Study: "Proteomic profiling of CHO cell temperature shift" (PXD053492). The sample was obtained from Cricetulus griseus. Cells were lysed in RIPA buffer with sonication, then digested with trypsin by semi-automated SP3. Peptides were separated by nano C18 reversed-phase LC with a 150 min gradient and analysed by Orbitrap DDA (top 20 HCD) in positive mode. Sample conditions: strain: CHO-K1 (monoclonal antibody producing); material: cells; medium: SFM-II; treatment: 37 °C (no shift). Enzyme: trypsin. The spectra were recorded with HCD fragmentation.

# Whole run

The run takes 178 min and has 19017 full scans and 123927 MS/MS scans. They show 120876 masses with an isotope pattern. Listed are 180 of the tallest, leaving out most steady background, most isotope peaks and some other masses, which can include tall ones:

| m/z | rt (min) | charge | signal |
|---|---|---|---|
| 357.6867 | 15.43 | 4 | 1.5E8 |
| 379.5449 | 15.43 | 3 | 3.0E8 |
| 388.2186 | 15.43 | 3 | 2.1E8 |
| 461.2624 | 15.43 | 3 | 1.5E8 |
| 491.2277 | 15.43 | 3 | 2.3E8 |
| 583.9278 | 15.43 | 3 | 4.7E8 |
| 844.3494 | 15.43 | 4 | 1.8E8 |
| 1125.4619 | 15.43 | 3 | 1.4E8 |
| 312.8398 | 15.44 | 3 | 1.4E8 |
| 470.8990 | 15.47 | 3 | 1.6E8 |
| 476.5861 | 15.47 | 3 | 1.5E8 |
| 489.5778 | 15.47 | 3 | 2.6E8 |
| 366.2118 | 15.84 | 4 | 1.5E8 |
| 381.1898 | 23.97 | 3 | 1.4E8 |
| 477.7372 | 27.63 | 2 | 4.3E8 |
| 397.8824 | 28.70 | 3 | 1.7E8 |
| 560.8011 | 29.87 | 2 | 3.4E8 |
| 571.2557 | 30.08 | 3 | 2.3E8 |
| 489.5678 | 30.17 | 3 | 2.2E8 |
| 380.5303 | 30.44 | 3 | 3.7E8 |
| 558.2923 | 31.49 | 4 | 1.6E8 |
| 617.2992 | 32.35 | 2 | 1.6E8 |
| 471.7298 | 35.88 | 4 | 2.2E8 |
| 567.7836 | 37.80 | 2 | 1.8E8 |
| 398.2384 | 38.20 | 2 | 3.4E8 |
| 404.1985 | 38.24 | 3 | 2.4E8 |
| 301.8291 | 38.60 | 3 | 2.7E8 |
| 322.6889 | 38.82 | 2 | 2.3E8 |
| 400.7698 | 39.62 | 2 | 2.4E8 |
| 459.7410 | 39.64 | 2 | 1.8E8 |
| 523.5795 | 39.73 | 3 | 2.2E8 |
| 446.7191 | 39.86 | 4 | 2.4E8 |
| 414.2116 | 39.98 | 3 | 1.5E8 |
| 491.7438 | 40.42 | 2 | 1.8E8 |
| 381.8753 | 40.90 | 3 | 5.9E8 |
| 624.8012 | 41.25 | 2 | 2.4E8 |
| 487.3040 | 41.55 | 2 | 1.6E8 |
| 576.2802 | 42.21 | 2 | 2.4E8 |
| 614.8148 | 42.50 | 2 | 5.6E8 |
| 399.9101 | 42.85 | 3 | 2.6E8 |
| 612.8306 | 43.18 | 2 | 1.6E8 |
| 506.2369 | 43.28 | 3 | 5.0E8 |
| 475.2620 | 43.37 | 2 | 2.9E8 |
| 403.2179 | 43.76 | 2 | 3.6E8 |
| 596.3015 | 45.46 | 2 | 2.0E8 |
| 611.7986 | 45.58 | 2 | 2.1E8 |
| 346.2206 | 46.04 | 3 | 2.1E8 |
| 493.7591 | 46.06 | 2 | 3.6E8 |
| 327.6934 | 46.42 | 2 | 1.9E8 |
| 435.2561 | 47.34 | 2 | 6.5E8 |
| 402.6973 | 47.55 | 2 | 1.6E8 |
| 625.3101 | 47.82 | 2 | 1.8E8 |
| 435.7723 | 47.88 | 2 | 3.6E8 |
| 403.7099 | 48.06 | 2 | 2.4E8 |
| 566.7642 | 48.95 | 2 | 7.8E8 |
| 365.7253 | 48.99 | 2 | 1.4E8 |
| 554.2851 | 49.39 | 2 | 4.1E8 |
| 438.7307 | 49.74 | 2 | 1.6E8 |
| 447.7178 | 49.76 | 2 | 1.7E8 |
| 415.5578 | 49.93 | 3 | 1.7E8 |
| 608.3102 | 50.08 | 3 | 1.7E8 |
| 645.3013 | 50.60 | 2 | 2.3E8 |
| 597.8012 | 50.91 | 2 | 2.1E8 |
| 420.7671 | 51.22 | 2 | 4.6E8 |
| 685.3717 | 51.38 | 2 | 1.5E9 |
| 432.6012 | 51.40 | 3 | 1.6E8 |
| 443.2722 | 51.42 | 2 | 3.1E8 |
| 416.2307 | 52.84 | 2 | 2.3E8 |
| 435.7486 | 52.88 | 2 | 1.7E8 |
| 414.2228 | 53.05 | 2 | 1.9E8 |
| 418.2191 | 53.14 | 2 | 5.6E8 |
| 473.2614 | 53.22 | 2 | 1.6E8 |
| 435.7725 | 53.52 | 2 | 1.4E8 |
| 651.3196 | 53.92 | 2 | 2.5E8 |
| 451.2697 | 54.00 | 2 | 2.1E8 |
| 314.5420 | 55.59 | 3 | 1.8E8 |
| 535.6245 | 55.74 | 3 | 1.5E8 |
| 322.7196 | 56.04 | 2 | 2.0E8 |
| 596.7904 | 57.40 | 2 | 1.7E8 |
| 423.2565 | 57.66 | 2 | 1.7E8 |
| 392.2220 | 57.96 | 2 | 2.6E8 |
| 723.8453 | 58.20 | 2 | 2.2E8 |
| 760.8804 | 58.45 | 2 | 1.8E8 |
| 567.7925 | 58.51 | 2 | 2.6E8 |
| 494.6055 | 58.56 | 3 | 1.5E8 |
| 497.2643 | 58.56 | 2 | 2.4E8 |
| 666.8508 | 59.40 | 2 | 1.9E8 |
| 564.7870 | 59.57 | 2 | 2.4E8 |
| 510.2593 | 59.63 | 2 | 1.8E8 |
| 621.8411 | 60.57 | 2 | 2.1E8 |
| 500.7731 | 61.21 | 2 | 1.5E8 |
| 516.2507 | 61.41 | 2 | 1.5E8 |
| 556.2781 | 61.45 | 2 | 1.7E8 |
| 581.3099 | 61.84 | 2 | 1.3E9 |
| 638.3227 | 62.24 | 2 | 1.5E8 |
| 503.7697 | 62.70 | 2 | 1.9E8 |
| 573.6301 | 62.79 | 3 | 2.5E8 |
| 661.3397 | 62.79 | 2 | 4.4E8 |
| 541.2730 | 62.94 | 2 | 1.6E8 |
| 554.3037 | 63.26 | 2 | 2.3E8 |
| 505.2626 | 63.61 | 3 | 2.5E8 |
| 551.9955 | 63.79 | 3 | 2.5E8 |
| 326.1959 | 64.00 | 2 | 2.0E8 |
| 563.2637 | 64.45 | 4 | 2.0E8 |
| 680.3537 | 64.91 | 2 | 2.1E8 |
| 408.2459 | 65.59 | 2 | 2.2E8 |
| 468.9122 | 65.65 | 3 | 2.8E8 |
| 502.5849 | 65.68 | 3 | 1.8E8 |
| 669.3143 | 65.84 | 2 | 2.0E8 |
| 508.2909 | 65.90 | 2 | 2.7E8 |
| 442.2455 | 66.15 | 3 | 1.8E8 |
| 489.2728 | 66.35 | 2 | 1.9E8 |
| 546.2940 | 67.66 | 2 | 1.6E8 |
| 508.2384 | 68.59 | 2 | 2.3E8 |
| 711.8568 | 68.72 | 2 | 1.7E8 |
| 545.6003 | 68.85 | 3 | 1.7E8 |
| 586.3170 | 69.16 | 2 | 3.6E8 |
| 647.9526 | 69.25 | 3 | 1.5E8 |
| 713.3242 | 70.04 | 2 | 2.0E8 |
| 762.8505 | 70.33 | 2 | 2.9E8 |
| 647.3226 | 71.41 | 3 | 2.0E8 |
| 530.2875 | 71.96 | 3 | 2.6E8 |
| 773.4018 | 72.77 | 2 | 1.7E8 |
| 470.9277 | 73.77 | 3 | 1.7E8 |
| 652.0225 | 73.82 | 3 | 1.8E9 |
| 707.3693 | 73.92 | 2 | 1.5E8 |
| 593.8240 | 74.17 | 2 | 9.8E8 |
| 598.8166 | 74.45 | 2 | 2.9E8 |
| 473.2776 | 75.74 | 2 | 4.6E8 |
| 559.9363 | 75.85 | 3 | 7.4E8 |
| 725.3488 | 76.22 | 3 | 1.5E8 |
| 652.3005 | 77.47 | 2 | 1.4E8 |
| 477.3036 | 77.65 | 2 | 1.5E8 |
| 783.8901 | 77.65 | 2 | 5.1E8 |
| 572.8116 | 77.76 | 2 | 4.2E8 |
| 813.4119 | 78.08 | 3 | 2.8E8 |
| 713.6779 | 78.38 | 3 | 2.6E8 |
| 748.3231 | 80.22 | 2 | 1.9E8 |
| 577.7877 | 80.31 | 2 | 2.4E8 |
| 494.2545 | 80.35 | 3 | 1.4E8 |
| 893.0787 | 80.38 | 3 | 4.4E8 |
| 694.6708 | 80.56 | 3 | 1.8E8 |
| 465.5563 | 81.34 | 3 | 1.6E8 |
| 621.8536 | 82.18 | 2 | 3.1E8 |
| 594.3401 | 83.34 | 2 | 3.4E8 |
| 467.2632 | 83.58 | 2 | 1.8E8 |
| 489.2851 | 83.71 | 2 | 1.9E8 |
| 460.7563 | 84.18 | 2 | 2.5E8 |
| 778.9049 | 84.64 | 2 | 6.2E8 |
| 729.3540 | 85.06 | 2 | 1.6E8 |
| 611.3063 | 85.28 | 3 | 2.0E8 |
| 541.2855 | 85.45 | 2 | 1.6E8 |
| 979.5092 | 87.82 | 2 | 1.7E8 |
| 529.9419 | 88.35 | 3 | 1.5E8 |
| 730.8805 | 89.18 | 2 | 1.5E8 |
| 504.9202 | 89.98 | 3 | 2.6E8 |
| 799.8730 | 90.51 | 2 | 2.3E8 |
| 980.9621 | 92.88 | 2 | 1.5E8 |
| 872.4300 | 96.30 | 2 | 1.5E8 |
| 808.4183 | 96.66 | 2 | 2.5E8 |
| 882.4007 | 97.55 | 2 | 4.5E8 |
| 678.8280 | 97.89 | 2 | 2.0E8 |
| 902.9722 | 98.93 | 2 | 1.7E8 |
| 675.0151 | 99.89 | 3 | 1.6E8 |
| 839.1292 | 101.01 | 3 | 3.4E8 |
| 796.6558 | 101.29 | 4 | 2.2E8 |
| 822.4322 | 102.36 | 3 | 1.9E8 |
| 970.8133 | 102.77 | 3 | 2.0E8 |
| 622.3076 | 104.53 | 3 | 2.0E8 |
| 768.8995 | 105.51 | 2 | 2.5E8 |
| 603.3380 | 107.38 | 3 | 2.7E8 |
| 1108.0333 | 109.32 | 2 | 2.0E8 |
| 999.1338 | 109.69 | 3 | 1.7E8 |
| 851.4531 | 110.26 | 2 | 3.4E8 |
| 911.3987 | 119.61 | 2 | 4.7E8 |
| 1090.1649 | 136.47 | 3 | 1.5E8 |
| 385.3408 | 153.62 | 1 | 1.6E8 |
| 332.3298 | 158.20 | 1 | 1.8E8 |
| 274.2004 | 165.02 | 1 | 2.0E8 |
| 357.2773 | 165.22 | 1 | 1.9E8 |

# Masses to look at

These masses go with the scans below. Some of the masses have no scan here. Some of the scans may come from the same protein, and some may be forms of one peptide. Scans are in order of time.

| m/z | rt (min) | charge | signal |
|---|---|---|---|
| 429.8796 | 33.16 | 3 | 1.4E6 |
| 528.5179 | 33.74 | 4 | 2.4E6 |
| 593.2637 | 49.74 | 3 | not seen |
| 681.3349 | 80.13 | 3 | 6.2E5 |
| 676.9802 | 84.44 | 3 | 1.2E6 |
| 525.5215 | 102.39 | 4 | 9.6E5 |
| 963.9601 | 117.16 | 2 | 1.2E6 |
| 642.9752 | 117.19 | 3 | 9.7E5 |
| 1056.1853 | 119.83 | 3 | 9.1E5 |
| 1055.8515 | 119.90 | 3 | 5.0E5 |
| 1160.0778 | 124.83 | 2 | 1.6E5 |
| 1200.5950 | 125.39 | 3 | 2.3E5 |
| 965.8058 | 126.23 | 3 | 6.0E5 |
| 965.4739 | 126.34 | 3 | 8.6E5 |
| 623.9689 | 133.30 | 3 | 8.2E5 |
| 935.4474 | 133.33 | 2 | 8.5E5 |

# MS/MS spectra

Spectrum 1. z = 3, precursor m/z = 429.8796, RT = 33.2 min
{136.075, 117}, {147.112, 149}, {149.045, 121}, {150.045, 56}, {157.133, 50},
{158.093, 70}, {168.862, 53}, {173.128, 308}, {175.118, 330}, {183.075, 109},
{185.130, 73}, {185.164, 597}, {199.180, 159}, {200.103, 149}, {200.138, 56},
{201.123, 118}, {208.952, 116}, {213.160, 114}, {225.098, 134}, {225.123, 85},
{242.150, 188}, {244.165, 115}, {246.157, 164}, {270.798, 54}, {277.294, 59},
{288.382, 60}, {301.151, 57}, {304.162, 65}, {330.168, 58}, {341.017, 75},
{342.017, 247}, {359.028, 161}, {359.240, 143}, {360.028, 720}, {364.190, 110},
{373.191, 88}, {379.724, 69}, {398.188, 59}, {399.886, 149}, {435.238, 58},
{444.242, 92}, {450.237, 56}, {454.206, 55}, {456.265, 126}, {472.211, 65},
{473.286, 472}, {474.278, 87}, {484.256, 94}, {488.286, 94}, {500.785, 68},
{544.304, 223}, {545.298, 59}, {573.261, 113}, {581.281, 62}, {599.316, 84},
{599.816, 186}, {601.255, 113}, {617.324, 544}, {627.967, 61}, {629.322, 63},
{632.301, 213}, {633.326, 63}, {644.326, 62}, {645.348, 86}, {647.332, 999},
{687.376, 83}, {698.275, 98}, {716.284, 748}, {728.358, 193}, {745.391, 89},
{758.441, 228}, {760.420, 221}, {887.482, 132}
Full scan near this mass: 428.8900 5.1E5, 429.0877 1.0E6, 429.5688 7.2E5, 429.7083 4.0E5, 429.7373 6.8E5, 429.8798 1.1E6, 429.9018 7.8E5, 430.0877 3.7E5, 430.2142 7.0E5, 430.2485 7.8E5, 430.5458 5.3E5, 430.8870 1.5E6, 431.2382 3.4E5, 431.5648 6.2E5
Fragment matches: b(6)+ = 716.284, y(4)+ = 473.286, y(1)+ = 175.118, y(2)+ = 246.157, y(3)+ = 359.240, a(5)+ = 573.261, b(5)+ = 601.255, b(6)-H2O+ = 698.275, y(6)+ = 687.376, y(1)-NH3+ = 158.093, b(4)+ = 472.211, b(4)-H2O+ = 454.206
Suggested sequence: ERDAEDVNLAR (prob. 0.99)

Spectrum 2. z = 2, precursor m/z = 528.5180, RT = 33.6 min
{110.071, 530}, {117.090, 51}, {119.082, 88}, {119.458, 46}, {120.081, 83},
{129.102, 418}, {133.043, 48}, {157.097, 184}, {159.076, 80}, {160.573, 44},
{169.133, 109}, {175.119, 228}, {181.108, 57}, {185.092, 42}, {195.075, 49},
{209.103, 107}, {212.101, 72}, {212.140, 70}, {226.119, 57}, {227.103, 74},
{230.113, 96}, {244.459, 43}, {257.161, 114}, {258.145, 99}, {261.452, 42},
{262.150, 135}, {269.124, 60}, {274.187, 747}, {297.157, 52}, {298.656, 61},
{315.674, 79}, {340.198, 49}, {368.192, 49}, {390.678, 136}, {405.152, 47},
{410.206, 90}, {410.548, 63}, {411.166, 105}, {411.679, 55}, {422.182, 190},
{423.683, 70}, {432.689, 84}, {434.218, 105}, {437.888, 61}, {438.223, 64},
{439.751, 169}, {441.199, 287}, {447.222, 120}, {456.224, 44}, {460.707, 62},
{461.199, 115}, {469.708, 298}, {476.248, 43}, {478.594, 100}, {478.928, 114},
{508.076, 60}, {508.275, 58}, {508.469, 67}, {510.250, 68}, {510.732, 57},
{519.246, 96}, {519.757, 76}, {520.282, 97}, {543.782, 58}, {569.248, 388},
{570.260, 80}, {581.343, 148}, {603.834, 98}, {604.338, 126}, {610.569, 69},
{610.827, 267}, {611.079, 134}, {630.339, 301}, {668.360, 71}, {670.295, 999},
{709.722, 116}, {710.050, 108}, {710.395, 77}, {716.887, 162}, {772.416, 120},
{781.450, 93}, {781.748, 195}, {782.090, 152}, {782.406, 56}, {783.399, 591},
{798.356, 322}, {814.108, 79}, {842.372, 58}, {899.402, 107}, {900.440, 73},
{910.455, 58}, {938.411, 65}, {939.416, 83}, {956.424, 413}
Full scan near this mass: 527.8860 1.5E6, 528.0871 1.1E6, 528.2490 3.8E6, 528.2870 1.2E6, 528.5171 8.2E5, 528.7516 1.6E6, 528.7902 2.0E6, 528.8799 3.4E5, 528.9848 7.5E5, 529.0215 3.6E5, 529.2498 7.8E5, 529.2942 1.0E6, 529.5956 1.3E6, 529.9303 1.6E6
Fragment matches: no assignments
Suggested sequence: no reliable match
Some peaks fit a peptide that may have been co-isolated: VGTQTFC[Carbamidomethyl]SR (2+, m/z 528.25): b(2)+ = 157.097, y(1)+ = 175.119, b(3)+ = 258.145, y(2)+ = 262.150, y(3)+ = 422.182, y(4)+ = 569.248, y(5)+ = 670.295, y(6)+ = 798.356, y(7)+ = 899.402, y(8)+ = 956.424

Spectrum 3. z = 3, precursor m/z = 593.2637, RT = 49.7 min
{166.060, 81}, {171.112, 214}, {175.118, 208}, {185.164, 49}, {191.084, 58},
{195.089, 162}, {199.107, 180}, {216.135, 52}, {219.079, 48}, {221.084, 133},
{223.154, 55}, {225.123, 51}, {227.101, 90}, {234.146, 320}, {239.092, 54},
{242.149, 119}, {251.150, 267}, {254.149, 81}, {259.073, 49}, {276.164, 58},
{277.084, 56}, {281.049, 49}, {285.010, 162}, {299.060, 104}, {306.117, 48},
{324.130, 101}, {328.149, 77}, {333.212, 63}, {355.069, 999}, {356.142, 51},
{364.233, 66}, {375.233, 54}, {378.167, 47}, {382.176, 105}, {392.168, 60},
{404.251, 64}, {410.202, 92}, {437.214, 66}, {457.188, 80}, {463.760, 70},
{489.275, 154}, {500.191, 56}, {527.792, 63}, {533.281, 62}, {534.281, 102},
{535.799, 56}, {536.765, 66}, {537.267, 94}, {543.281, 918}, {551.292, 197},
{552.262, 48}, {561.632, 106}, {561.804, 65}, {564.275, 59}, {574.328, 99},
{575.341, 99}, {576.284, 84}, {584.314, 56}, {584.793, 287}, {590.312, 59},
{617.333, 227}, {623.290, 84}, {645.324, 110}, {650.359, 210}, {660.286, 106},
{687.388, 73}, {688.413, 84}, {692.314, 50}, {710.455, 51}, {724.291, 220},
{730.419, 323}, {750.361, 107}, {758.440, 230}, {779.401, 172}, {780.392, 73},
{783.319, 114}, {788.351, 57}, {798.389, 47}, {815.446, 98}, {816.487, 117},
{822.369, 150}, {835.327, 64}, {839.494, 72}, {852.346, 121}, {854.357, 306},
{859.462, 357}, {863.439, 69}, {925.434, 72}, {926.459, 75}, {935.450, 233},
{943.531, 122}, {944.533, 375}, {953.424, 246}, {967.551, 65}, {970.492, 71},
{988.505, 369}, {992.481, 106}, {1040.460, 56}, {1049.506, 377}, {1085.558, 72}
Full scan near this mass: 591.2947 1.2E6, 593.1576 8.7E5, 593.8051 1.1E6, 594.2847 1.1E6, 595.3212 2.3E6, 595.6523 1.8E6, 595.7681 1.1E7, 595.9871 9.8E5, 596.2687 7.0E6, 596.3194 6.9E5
Fragment matches: b(2)+ = 251.150, y(6)+ = 724.291, b(7)+ = 650.359, y(1)+ = 175.118, b(6)+ = 551.292, b(8)+ = 779.401, y(7)+ = 852.346, y(7)-NH3+ = 835.327, b(6)-H2O+ = 533.281, y(2)+ = 276.164, y(7)-CH4SO+ = 788.351, y(8)++ = 500.191, a(2)+ = 223.154
Suggested sequence: IHGGSVVEM[Oxidation]QGDEM[Oxidation]TR (prob. 0.90)
Probably co-isolated: HGELWC[Carbamidomethyl]AVSK (2+, m/z 593.78): b(2)+ = 195.089, y(2)+ = 234.146, b(3)+ = 324.130, y(3)+ = 333.212, y(4)+ = 404.251, b(4)+ = 437.214, y(5)+ = 564.275, b(5)+ = 623.290, y(6)+ = 750.361, b(6)+ = 783.319, b(7)+ = 854.357, y(7)+ = 863.439, b(8)+ = 953.424, y(8)+ = 992.481, b(9)+ = 1040.460, y(9)+ = 1049.506

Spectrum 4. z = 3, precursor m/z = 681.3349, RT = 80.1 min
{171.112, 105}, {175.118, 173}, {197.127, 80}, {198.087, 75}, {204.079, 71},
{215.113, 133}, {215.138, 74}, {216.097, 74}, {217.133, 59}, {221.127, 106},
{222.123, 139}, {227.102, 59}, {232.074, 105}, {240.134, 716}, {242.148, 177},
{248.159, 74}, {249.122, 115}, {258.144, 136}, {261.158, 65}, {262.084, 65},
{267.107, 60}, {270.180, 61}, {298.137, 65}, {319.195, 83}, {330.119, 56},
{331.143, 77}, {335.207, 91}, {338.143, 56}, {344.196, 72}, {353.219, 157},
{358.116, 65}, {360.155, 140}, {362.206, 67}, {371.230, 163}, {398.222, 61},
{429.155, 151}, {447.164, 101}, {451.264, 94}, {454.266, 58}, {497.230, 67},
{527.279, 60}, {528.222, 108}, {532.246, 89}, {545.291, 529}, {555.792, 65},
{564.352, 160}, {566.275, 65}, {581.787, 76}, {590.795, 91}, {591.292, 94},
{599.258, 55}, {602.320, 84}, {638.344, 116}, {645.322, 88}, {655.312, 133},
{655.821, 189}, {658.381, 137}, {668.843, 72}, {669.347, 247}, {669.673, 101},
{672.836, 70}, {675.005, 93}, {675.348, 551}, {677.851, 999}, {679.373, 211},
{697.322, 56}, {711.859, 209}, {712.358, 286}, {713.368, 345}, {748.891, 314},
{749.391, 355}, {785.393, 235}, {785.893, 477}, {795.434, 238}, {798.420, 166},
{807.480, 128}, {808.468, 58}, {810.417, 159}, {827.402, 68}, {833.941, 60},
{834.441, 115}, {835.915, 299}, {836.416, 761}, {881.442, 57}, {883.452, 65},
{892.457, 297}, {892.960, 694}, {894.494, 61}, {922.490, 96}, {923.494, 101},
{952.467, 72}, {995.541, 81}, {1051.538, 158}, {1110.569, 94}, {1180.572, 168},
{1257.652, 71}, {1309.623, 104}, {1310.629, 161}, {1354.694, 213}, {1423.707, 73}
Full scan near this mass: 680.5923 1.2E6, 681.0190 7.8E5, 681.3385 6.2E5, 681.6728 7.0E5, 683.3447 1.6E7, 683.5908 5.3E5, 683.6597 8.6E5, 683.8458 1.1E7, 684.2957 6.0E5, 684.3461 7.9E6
Fragment matches: y(12)++ = 677.851, int AAP = 240.134, y(5)+ = 545.291, y(14)++ 13C = 749.391, y(13)++ = 713.368, y(14)++ = 748.891, y(12)-NH3++ = 669.347, y(7)+ = 795.434, y(12)+ = 1354.694, int AVA = 242.148, y(15)++ = 798.420, b(5)-H2O+ = 429.155, int PFD = 360.155, y(6)+ = 658.381, y(16)++ 13C = 834.441, b(6)-H2O+ = 528.222, b(5)+ = 447.164, y(10)+ = 1110.569, y(3)+ = 319.195, y(9)+ = 995.541, int C[Carbamidomethyl]AV = 331.143, b(3)-H2O+ = 198.087, y(2)+ = 248.159, b(3)+ = 216.097, y(12)-H2O++ = 668.843, y(11)+ = 1257.652, b(4)-H2O+ = 358.116, y(10)++ = 555.792, int PEA = 298.137, y(7)++ = 398.222, y(8)+ = 894.494, y(16)++ = 833.941, y(5)-H2O+ = 527.279, int PFDTVH = 697.322, b(7)-H2O+ = 599.258
Suggested sequence: GGTC[Carbamidomethyl]AVAAPFDTVHIPEATK (prob. 0.99)
Probably co-isolated: EKLTFLEEEDKDLYIR (3+, m/z 681.02): y(1)+ = 175.118, b(2)+ = 258.144, b(3)+ = 371.230, y(3)+ = 451.264, y(5)+ = 679.373, y(7)+ = 922.490, y(8)+ = 1051.538, y(9)+ = 1180.572, y(10)+ = 1309.623

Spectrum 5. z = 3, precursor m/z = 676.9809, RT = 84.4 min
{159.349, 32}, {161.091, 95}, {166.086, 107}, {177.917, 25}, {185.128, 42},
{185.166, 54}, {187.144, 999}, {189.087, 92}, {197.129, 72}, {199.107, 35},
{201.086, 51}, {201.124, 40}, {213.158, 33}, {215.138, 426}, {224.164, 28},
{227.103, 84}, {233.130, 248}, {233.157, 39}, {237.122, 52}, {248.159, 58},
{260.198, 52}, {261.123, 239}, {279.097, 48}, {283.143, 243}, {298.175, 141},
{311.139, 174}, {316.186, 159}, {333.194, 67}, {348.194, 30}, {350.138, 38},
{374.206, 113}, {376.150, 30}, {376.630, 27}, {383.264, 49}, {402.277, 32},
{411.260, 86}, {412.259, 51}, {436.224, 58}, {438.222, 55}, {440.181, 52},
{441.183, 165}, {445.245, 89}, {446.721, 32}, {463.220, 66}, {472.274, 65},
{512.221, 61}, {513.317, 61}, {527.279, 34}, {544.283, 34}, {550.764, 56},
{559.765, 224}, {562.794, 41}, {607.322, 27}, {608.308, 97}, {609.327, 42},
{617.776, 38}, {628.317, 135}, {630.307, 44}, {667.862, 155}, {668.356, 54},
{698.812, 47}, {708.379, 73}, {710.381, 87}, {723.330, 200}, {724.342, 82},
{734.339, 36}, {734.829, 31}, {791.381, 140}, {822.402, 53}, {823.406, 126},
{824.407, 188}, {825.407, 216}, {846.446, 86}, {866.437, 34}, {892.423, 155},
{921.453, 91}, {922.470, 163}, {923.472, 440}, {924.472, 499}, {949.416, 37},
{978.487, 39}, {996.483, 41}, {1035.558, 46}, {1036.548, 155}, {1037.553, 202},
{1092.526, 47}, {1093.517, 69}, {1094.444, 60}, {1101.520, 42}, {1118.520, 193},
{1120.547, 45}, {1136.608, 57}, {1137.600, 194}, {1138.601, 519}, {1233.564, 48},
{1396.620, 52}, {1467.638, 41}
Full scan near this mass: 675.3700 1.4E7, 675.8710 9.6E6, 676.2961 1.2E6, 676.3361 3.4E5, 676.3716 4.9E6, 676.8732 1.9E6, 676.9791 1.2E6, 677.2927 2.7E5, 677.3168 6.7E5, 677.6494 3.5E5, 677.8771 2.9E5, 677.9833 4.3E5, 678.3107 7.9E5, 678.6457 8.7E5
Fragment matches: y(9)++ = 559.765, y(9)+ = 1118.520, y(7)+ = 892.423, y(6)+ = 791.381, y(5)+ = 628.317, a(2)+ = 161.091, b(2)+ = 189.087, y(2)+ = 333.194, y(9)-H2O++ = 550.764, y(11)+ = 1396.620, y(10)+ = 1233.564, y(11)++ = 698.812, y(9)-NH3+ = 1101.520, y(12)+ = 1467.638, y(12)++ = 734.339, y(4)+ = 527.279, b(5)-H2O+ = 544.283, y(7)++ = 446.721
Suggested sequence: STPYLAYDPETYTGHWK (prob. 0.90)

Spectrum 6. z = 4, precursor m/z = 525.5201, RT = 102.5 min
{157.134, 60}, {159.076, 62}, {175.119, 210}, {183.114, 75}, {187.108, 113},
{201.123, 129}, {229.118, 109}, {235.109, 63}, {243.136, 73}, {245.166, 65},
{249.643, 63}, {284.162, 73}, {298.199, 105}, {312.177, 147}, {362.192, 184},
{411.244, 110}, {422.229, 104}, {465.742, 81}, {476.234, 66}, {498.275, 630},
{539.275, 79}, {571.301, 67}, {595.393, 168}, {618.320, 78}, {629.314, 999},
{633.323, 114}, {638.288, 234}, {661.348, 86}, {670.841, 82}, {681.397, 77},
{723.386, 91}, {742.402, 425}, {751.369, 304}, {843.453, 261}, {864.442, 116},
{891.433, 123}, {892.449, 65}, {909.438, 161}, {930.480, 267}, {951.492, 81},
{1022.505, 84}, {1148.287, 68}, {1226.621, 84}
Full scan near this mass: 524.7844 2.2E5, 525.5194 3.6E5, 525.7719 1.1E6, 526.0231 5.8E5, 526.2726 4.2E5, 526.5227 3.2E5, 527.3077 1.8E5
Fragment matches: y(5)+ = 629.314, y(4)+ = 498.275, y(6)+ = 742.402, b(7)+ = 751.369, y(8)+ = 930.480, y(7)+ = 843.453, b(6)+ = 638.288, y(1)+ = 175.119, y(2)+ = 312.177, a(2)+ = 201.123, b(8)+ = 864.442, int SV = 187.108, y(3)+ = 411.244, b(2)+ = 229.118, y(7)++ = 422.229, b(13)-NH3++ = 670.841, y(8)++ = 465.742, b(9)+ = 951.492, y(9)++ = 539.275, y(11)++ = 618.320, int FS = 235.109, y(4)++ = 249.643, int SA = 159.076
Suggested sequence: LDNTHGIISAFSTIMSVHR (prob. 0.99)

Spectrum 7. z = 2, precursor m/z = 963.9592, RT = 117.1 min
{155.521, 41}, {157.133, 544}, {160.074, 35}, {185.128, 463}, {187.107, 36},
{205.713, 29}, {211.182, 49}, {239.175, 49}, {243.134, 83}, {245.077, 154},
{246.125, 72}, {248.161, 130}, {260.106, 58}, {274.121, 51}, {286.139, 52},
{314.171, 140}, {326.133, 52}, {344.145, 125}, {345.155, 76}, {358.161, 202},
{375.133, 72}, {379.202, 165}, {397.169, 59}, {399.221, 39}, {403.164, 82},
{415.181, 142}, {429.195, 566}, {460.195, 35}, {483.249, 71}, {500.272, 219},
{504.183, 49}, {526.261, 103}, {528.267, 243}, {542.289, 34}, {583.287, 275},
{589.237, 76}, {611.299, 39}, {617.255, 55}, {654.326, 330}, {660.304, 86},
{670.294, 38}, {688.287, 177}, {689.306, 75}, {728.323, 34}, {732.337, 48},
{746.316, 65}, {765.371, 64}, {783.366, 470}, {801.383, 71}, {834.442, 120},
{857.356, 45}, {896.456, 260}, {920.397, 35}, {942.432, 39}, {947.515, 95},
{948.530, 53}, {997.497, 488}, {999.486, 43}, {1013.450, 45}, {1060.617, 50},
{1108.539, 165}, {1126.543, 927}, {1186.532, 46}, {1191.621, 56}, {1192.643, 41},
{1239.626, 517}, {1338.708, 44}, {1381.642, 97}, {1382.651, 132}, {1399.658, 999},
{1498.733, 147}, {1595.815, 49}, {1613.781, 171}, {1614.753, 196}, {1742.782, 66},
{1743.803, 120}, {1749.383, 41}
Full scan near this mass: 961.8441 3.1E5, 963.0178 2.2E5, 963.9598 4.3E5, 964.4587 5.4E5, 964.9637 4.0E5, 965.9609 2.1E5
Fragment matches: y(12)+ = 1399.658, y(10)+ = 1126.543, b(4)+ = 429.195, a(2)+ = 157.133, y(11)+ = 1239.626, y(9)+ = 997.497, y(7)+ = 783.366, b(2)+ = 185.128, y(6)+ = 654.326, y(5)+ = 583.287, y(8)+ = 896.456, b(5)+ = 528.267, a(5)+ = 500.272, int LED = 358.161, b(6)+ = 688.287, y(14)+ = 1613.781, y(3)+ = 379.202, y(10)-H2O+ = 1108.539, int ED = 245.077, y(13)+ = 1498.733, b(3)+ = 314.171, y(12)-NH3+ = 1382.651, y(2)+ = 248.161, int EDV = 344.145, y(4)+ = 526.261, y(12)-H2O+ = 1381.642, a(6)+ = 660.304, int LE = 243.134, int C[Carbamidomethyl]IE = 403.164, int DVC[Carbamidomethyl] = 375.133, int C[Carbamidomethyl]I-CO = 246.125, b(7)+ = 801.383, y(15)+ = 1742.782, y(7)-H2O+ = 765.371, int VC[Carbamidomethyl] = 260.106, int EDV-H2O = 326.133, int C[Carbamidomethyl]I = 274.121, b(9)-H2O+ = 1013.450, b(6)-H2O+ = 670.294
Suggested sequence: ALEDVC[Carbamidomethyl]IETIEAGFMTK (prob. 0.99)

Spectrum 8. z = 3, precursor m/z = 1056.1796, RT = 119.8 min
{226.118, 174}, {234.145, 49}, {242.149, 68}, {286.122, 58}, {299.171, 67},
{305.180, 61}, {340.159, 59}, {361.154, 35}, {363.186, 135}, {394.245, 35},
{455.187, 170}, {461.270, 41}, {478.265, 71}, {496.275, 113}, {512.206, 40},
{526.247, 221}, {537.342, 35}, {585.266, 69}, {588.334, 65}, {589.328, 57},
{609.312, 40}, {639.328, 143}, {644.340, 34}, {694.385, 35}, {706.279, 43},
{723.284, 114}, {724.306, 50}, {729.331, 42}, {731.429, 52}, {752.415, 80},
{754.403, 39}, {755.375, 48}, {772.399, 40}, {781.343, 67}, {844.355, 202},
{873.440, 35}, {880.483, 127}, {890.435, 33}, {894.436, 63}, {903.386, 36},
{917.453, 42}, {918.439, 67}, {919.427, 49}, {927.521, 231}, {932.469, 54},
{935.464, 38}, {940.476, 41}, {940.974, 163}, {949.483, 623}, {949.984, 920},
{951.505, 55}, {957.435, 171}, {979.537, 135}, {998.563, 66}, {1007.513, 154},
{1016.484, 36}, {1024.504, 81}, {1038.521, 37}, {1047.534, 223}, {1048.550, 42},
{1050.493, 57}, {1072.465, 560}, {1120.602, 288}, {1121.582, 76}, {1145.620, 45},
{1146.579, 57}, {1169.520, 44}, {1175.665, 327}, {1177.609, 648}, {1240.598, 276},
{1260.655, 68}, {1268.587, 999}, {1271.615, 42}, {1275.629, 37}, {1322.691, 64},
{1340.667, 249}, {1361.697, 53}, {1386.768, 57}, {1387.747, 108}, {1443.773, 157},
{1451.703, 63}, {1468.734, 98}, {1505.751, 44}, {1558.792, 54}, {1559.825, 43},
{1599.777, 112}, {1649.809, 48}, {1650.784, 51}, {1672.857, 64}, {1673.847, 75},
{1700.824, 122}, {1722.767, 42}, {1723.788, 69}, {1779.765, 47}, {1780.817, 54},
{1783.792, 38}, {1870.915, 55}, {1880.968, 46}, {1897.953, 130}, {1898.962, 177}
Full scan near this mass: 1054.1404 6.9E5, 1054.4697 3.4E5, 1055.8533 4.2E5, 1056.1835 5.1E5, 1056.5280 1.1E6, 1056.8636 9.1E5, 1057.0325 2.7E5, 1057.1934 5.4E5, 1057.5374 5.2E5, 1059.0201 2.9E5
Fragment matches: b(11)+ = 1268.587, y(17)++ 13C = 949.984, y(17)++ = 949.483, b(9)+ = 1072.465, y(10)+ = 1175.665, a(11)+ = 1240.598, y(19)++ = 1047.534, y(4)+ = 526.247, b(7)+ = 844.355, y(17)+ 13C = 1898.962, int PQ = 226.118, b(8)+ = 957.435, b(4)-NH3+ = 455.187, y(17)-NH3++ = 940.974, y(13)+ = 1443.773, y(5)+ = 639.328, y(8)+ = 979.537, y(3)+ = 363.186, y(17)+ = 1897.953, y(7)+ = 880.483, y(6)+ = 752.415, y(15)+ 13C = 1673.847, b(10)++ = 585.266, int QI = 242.149, y(10)++ = 588.334, y(15)+ = 1672.857, int PQN = 340.159, y(12)+ = 1386.768, y(14)+ = 1558.792, b(16)+ = 1779.765, b(10)+ = 1169.520, b(6)+ = 729.331, b(15)+ = 1722.767, y(17)-H2O++ = 940.476, int PQNDG = 512.206
Suggested sequence: DRAEWADIDPVPQNDGPNPVVQIIYSEK at M+1 (prob. 0.85)

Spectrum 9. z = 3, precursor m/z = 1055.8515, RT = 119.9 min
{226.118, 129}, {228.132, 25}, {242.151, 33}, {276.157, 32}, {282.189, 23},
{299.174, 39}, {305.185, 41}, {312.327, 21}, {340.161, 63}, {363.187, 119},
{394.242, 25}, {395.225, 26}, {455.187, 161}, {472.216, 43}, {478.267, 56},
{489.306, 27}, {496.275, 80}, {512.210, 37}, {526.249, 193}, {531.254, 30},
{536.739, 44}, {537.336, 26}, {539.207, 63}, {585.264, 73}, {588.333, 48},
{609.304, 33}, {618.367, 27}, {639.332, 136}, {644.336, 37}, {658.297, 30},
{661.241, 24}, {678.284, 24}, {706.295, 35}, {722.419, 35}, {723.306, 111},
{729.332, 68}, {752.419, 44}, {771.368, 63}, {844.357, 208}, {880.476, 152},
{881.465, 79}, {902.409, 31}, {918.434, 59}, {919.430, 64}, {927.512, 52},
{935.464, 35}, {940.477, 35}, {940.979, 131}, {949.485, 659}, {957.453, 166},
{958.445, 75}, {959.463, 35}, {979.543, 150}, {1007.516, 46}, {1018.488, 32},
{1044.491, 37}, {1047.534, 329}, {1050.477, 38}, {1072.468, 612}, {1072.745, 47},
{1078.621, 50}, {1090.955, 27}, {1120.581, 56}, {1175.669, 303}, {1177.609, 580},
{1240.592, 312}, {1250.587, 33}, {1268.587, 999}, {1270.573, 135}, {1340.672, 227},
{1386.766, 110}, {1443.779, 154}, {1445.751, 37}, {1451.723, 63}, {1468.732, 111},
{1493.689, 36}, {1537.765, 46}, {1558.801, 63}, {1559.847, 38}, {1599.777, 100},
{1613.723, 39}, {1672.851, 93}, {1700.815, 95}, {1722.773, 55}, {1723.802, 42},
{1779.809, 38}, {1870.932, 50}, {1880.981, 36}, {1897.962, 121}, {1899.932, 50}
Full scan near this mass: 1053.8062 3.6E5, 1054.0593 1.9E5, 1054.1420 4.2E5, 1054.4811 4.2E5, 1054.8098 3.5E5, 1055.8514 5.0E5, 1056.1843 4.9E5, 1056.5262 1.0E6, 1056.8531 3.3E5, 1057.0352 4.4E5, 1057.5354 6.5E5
Fragment matches: b(11)+ = 1268.587, y(17)++ = 949.485, b(9)+ = 1072.468, y(19)++ = 1047.534, a(11)+ = 1240.592, y(10)+ = 1175.669, b(7)+ = 844.357, y(4)+ = 526.249, b(8)+ = 957.453, b(4)-NH3+ = 455.187, y(13)+ = 1443.779, y(7)+ = 880.476, y(8)+ = 979.543, y(5)+ = 639.332, y(17)-NH3++ = 940.979, int PQ = 226.118, y(17)+ = 1897.962, y(3)+ = 363.187, y(12)+ = 1386.766, y(15)+ = 1672.851, b(10)++ = 585.264, b(6)+ = 729.332, int PQN = 340.161, y(14)+ = 1558.801, b(15)+ = 1722.773, y(9)+ = 1078.621, y(10)++ = 588.333, y(6)+ = 752.419, b(9)++ = 536.739, b(4)+ = 472.216, b(16)+ = 1779.809, int PQNDG = 512.210, b(13)+ = 1493.689, y(17)-H2O++ = 940.477, b(11)-H2O+ = 1250.587, y(2)+ = 276.157, b(5)+ = 658.297, int PVVQI = 537.336, int VQ = 228.132
Suggested sequence: DRAEWADIDPVPQNDGPNPVVQIIYSEK (prob. 0.99)
Probably co-isolated: QLGLTMQYPEGYLEALASK (2+, m/z 1056.53): b(2)+ = 242.151, b(3)+ = 299.174, b(8)+ = 935.464, y(11)+ = 1177.609, y(12)+ = 1340.672, y(13)+ = 1468.732, y(14)+ = 1599.777, y(15)+ = 1700.815, y(17)+ = 1870.932

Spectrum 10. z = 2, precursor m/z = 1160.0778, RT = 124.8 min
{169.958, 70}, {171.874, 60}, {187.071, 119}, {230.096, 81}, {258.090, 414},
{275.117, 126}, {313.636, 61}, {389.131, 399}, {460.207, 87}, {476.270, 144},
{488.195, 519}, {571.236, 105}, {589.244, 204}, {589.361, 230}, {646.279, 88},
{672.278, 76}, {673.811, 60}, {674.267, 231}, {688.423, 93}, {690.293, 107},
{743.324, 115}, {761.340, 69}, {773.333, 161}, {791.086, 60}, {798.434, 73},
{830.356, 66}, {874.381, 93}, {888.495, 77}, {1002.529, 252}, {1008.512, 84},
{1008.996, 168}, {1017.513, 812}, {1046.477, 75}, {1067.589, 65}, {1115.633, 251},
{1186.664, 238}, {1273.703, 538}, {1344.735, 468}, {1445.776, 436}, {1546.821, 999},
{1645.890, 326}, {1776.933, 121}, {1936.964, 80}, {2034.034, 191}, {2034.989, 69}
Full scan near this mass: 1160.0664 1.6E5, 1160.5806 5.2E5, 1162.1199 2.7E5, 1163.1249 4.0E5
Fragment matches: y(15)+ = 1546.821, y(19)++ = 1017.513, y(12)+ = 1273.703, int VPC[Carbamidomethyl]M = 488.195, y(13)+ = 1344.735, y(14)+ = 1445.776, int PC[Carbamidomethyl] = 258.090, int PC[Carbamidomethyl]M = 389.131, y(16)+ = 1645.890, y(9)+ = 1002.529, y(10)+ = 1115.633, y(11)+ = 1186.664, b(6)+ = 674.267, y(5)+ = 589.361, int PC[Carbamidomethyl]MVT = 589.244, y(19)+ = 2034.034, y(19)-NH3++ = 1008.996, b(7)+ = 773.333, y(4)+ = 476.270, y(17)+ = 1776.933, b(2)+ = 187.071, int PC[Carbamidomethyl]MVTT = 690.293, b(8)+ = 874.381, y(6)+ = 688.423, y(19)-H2O++ = 1008.512, int PC[Carbamidomethyl]-CO = 230.096, y(18)+ = 1936.964, y(8)+ = 888.495, b(10)+ = 1046.477
Suggested sequence: GEVPC[Carbamidomethyl]MVTTASALNEAVLSELK (prob. 0.99)

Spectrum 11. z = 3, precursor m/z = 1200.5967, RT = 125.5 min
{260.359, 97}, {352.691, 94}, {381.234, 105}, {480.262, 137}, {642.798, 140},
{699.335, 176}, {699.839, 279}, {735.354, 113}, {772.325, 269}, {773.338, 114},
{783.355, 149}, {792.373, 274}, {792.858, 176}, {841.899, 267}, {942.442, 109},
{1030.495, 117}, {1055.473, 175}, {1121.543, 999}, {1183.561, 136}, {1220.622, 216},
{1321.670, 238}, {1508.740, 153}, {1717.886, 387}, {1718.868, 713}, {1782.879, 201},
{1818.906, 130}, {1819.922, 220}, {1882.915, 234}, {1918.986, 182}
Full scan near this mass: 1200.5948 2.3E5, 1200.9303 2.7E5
Fragment matches: y(9)+ = 1121.543, y(14)+ = 1717.886, b(13)++ 13C = 699.839, b(15)++ = 792.373, b(7)+ = 772.325, b(16)++ = 841.899, y(11)+ = 1321.670, b(18)+ = 1882.915, y(15)+ 13C = 1819.922, y(10)+ = 1220.622, b(13)++ = 699.335, b(10)+ = 1055.473, b(15)-H2O++ = 783.355, b(12)++ = 642.798, y(15)+ = 1818.906
Suggested sequence: RQEGDGEPSVTQIADVVTPLWTVPYSEQLEQK (prob. 0.90)

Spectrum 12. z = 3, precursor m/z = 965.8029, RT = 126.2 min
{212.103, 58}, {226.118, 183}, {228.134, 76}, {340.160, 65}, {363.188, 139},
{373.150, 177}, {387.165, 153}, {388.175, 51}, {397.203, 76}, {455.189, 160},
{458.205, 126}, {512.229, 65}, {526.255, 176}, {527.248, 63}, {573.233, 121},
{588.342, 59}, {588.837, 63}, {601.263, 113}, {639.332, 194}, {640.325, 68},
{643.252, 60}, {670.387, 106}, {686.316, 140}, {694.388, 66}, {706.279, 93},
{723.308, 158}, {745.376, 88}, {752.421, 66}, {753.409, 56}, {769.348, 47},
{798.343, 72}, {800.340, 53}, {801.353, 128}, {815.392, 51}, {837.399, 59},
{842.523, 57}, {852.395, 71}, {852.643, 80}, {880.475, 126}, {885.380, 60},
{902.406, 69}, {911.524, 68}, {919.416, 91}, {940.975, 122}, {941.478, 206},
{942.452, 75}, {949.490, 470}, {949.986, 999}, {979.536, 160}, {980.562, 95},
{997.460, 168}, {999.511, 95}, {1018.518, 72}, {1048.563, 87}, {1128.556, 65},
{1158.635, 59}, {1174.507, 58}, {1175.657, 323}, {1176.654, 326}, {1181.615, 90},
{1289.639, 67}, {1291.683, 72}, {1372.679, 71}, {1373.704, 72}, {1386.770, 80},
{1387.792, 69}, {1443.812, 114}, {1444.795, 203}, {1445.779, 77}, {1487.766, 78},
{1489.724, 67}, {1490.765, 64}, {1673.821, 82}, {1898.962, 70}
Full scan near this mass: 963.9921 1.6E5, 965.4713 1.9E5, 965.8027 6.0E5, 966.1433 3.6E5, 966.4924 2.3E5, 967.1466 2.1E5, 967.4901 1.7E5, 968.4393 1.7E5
Relative to scan 9, this peptide measures about 270.15 Da lighter. Shared peaks include that scan's y(4)+, y(5)+, y(6)+, y(7)+, y(8)+, y(10)+, y(10)++ and y(12)+.
Fragment matches: y(17)++ = 949.986, y(10)+ 13C = 1176.654, y(10)+ = 1175.657, y(17)-NH3++ = 941.478, y(5)+ = 639.332, int PQ = 226.118, int WAD = 373.150, y(4)+ = 526.255, b(9)+ = 997.460, y(8)+ = 979.536, b(3)+ = 387.165, b(6)+ = 686.316, y(3)+ = 363.188, b(7)+ = 801.353, b(4)+ = 458.205, y(7)+ = 880.475, y(17)-H2O++ = 940.975, b(5)+ = 573.233, y(13)+ = 1443.812, y(18)++ = 999.511, y(15)+ = 1673.821, y(12)+ = 1386.770, int VQ = 228.134, y(17)+ = 1898.962, y(6)+ = 752.421, y(10)-NH3+ = 1158.635, y(10)++ = 588.342, int PN = 212.103
Suggested sequence: AEWADIDPVPQN[Deamidated]DGPNPVVQIIYSEK (prob. 0.55) or AEWADIDPVPQNDGPN[Deamidated]PVVQIIYSEK (prob. 0.20) or AEWADIDPVPQ[Deamidated]NDGPNPVVQIIYSEK (prob. 0.15)

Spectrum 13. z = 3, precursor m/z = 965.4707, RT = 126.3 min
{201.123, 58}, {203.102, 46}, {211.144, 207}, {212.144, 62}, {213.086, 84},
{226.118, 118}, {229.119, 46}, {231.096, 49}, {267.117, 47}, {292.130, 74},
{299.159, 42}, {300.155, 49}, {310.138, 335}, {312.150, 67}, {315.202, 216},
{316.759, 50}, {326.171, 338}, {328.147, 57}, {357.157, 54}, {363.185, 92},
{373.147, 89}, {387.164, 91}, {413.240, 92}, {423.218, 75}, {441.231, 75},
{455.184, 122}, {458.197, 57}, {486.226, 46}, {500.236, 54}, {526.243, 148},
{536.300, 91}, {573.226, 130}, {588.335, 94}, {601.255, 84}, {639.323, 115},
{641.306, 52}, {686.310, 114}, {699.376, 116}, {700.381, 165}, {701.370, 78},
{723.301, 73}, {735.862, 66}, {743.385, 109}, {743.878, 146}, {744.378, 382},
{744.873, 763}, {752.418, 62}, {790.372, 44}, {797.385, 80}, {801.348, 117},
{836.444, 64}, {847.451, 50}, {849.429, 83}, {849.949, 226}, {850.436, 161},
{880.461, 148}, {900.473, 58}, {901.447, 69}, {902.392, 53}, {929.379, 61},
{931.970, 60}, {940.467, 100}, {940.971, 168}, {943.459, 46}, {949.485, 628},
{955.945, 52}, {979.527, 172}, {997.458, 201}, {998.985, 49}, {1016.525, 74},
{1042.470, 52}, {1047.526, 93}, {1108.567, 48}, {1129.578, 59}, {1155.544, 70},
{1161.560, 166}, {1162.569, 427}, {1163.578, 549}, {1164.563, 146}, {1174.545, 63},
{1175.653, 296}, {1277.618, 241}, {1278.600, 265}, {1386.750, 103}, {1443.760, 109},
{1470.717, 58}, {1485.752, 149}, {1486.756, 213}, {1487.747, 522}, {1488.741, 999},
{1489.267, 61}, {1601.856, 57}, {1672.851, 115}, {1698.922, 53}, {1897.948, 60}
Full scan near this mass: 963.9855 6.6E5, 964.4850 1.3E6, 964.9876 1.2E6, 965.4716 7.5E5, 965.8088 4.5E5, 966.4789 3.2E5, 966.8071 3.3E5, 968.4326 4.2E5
Against scan 9, the neutral mass is about 271.14 Da lighter. Shared peaks include that scan's y(10)+, y(10)++, y(12)+, y(13)+, y(15)+, y(17)+, y(17)++ and y(19)++. Moved by the same mass: that scan's b(5)+ to 387.164 (b(3)+ here), b(6)+ to 458.197 (b(4)+ here), b(7)+ to 573.226 (b(5)+ here), b(8)+ to 686.310 (b(6)+ here), b(11)+ to 997.458 (b(9)+ here).
Fragment matches: y(17)++ = 949.485, int IDP = 326.171, y(10)+ = 1175.653, b(9)+ = 997.458, y(8)+ = 979.527, y(17)-NH3++ = 940.971, y(4)+ = 526.243, y(7)+ = 880.461, b(5)+ = 573.226, int PQND = 455.184, b(7)+ = 801.348, y(5)+ = 639.323, y(15)+ = 1672.851, b(6)+ = 686.310, y(13)+ = 1443.760, y(12)+ = 1386.750, y(17)-H2O++ = 940.467, y(10)++ = 588.335, y(19)++ = 1047.526, y(3)+ = 363.185, b(3)+ = 387.164, int WAD = 373.147, y(6)+ = 752.418, y(17)+ = 1897.948, b(4)+ = 458.197, int ADI = 300.155
Suggested sequence: AEWADIDPVPQNDGPNPVVQIIYSEK (prob. 0.99)
Probably co-isolated: ETPLPIDPSMFPTWPAK (2+, m/z 963.99): b(2)+ = 231.096, y(3)+ = 315.202, b(3)+ = 328.147, b(4)+ = 441.231, y(6)+ = 699.376, y(10)+ = 1161.560

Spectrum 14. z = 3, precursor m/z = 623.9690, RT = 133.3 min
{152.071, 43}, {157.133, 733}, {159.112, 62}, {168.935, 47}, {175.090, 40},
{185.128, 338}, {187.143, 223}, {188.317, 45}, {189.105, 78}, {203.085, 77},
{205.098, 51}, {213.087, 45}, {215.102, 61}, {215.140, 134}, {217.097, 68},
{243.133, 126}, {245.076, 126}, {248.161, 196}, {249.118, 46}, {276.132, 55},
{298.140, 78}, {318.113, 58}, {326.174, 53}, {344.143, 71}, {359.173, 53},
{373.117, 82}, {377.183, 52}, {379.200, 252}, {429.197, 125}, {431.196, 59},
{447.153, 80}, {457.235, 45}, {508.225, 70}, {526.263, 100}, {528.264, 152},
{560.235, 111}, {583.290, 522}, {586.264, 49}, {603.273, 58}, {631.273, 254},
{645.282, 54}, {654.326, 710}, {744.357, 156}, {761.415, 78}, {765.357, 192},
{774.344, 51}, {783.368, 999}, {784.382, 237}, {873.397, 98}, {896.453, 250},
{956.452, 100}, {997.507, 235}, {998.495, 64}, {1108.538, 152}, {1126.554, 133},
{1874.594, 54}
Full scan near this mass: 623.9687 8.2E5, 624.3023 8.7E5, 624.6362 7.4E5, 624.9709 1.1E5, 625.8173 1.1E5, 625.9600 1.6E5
Relative to scan 7, this peptide measures about 57.02 Da lighter. The peaks in common include scan 7's y(2)+, y(3)+, y(4)+, y(5)+, y(6)+, y(7)+, y(8)+ and y(9)+. Shifted by that mass: scan 7's b(6)+ to 631.273, b(7)+ to 744.357.
Fragment matches: y(7)+ = 783.368, a(2)+ = 157.133, y(6)+ = 654.326, y(5)+ = 583.290, b(2)+ = 185.128, b(6)+ = 631.273, y(3)+ = 379.200, y(8)+ = 896.453, y(9)+ = 997.507, int TI-CO = 187.143, y(2)+ = 248.161, y(7)-H2O+ = 765.357, b(7)+ = 744.357, b(5)+ = 528.264, y(10)-H2O+ = 1108.538, int TI = 215.140, int LE = 243.133, int ED = 245.076, b(4)+ = 429.197, y(4)+ = 526.263, b(8)+ = 873.397, int EDVC = 447.153, int VC = 203.085, int EDV = 344.143, int DV = 215.102, int DVCI = 431.196, int DVC = 318.113, int AGF = 276.132, int GF = 205.098, int VC-CO = 175.090
Suggested sequence: ALEDVCIETIEAGFMTK (prob. 0.99)

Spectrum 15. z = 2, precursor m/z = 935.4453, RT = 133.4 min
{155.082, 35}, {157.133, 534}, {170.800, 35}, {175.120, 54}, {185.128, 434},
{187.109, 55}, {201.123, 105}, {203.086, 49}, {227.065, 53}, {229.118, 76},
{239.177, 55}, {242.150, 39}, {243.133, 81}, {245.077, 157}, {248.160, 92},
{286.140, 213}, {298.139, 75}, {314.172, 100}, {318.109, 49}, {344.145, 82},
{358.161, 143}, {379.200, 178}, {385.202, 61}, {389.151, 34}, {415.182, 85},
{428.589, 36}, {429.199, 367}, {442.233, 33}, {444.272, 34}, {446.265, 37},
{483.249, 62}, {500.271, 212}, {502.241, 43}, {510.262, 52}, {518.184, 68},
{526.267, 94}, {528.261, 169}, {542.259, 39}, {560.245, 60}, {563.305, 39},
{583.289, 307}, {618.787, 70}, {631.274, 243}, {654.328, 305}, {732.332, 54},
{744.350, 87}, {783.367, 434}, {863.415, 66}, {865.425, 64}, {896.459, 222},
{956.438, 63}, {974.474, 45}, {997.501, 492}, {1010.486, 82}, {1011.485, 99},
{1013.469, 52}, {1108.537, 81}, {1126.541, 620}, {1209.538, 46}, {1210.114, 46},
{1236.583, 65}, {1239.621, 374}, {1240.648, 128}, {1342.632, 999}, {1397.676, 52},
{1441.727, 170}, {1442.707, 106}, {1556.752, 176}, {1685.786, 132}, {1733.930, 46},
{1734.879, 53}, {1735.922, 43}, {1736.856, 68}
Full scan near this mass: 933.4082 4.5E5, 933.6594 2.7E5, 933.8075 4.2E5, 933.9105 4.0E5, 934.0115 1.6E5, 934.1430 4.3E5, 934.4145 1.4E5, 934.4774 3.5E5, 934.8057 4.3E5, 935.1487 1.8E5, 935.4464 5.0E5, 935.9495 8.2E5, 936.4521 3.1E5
Same neutral mass as scan 14, in a different charge state and at about the same time. Shared peaks include scan 14's y(2)+, y(3)+, y(4)+, y(5)+, y(6)+, y(7)+, y(8)+ and y(9)+.
Fragment matches: y(12)+ = 1342.632, y(10)+ = 1126.541, a(2)+ = 157.133, y(9)+ = 997.501, b(2)+ = 185.128, y(7)+ = 783.367, y(11)+ = 1239.621, b(4)+ = 429.199, y(5)+ = 583.289, y(6)+ = 654.328, b(6)+ = 631.274, y(8)+ = 896.459, a(5)+ = 500.271, y(3)+ = 379.200, b(5)+ = 528.261, int ED = 245.077, int LED = 358.161, y(15)+ = 1685.786, b(3)+ = 314.172, y(4)+ = 526.267, y(2)+ = 248.160, b(7)+ = 744.350, int EDV = 344.145, int LE = 243.133, y(10)-H2O+ = 1108.537, b(9)-H2O+ = 956.438, int ED-H2O = 227.065, b(5)-H2O+ = 510.262, int VC = 203.086, int DVC = 318.109
Suggested sequence: ALEDVCIETIEAGFMTK (prob. 0.99)

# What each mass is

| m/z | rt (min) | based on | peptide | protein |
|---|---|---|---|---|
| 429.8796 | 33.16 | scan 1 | ERDAEDVNLAR | Trmt2a |
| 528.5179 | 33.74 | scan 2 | not assigned | - |
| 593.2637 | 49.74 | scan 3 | IHGGSVVEM[Oxidation]QGDEM[Oxidation]TR | Idh1 |
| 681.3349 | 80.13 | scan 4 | GGTC[Carbamidomethyl]AVAAPFDTVHIPEATK | Trmt2a |
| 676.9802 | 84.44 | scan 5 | STPYLAYDPETYTGHWK | Trmt2a |
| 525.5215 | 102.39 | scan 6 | LDNTHGIISAFSTIMSVHR | Atp5po |
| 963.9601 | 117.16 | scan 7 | ALEDVC[Carbamidomethyl]IETIEAGFMTK | Idh1 |
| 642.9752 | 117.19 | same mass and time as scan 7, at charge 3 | ALEDVC[Carbamidomethyl]IETIEAGFMTK | Idh1 |
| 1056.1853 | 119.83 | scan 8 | DRAEWADIDPVPQNDGPNPVVQIIYSEK at M+1 | Fnta |
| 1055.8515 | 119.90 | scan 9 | DRAEWADIDPVPQNDGPNPVVQIIYSEK | Fnta |
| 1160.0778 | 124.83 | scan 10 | GEVPC[Carbamidomethyl]MVTTASALNEAVLSELK | Atp5po |
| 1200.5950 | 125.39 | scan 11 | RQEGDGEPSVTQIADVVTPLWTVPYSEQLEQK | Trmt2a |
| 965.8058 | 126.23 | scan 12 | AEWADIDPVPQN[Deamidated]DGPNPVVQIIYSEK (site uncertain) | Fnta |
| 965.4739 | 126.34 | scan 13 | AEWADIDPVPQNDGPNPVVQIIYSEK | Fnta |
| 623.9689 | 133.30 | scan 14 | ALEDVCIETIEAGFMTK | Idh1 |
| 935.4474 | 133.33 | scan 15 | ALEDVCIETIEAGFMTK | Idh1 |

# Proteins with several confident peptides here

- Scans 1, 4, 5 and 11: 4 peptides of tRNA (uracil-5-)-methyltransferase homolog A (Trmt2a, G3HEQ2). These scans cover residues 13-23, 157-188, 268-287 and 299-315 of its 625 residues.
- Scans 3, 7, 14 and 15: 2 peptides of Isocitrate dehydrogenase [NADP] (Idh1, G3HU51). These scans cover residues 5-20 and 358-374 of its 414 residues.
- Scans 6 and 10: 2 peptides of ATP synthase peripheral stalk subunit OSCP, mitochondrial (Atp5po, A0A9J7FYF9). These scans cover residues 161-201 of its 256 residues.
- Scans 8, 9, 12 and 13: 2 peptides of Protein farnesyltransferase/geranylgeranyltransferase type-1 subunit alpha (Fnta, A0A8C2MAW8). These scans cover residues 68-95 of its 377 residues.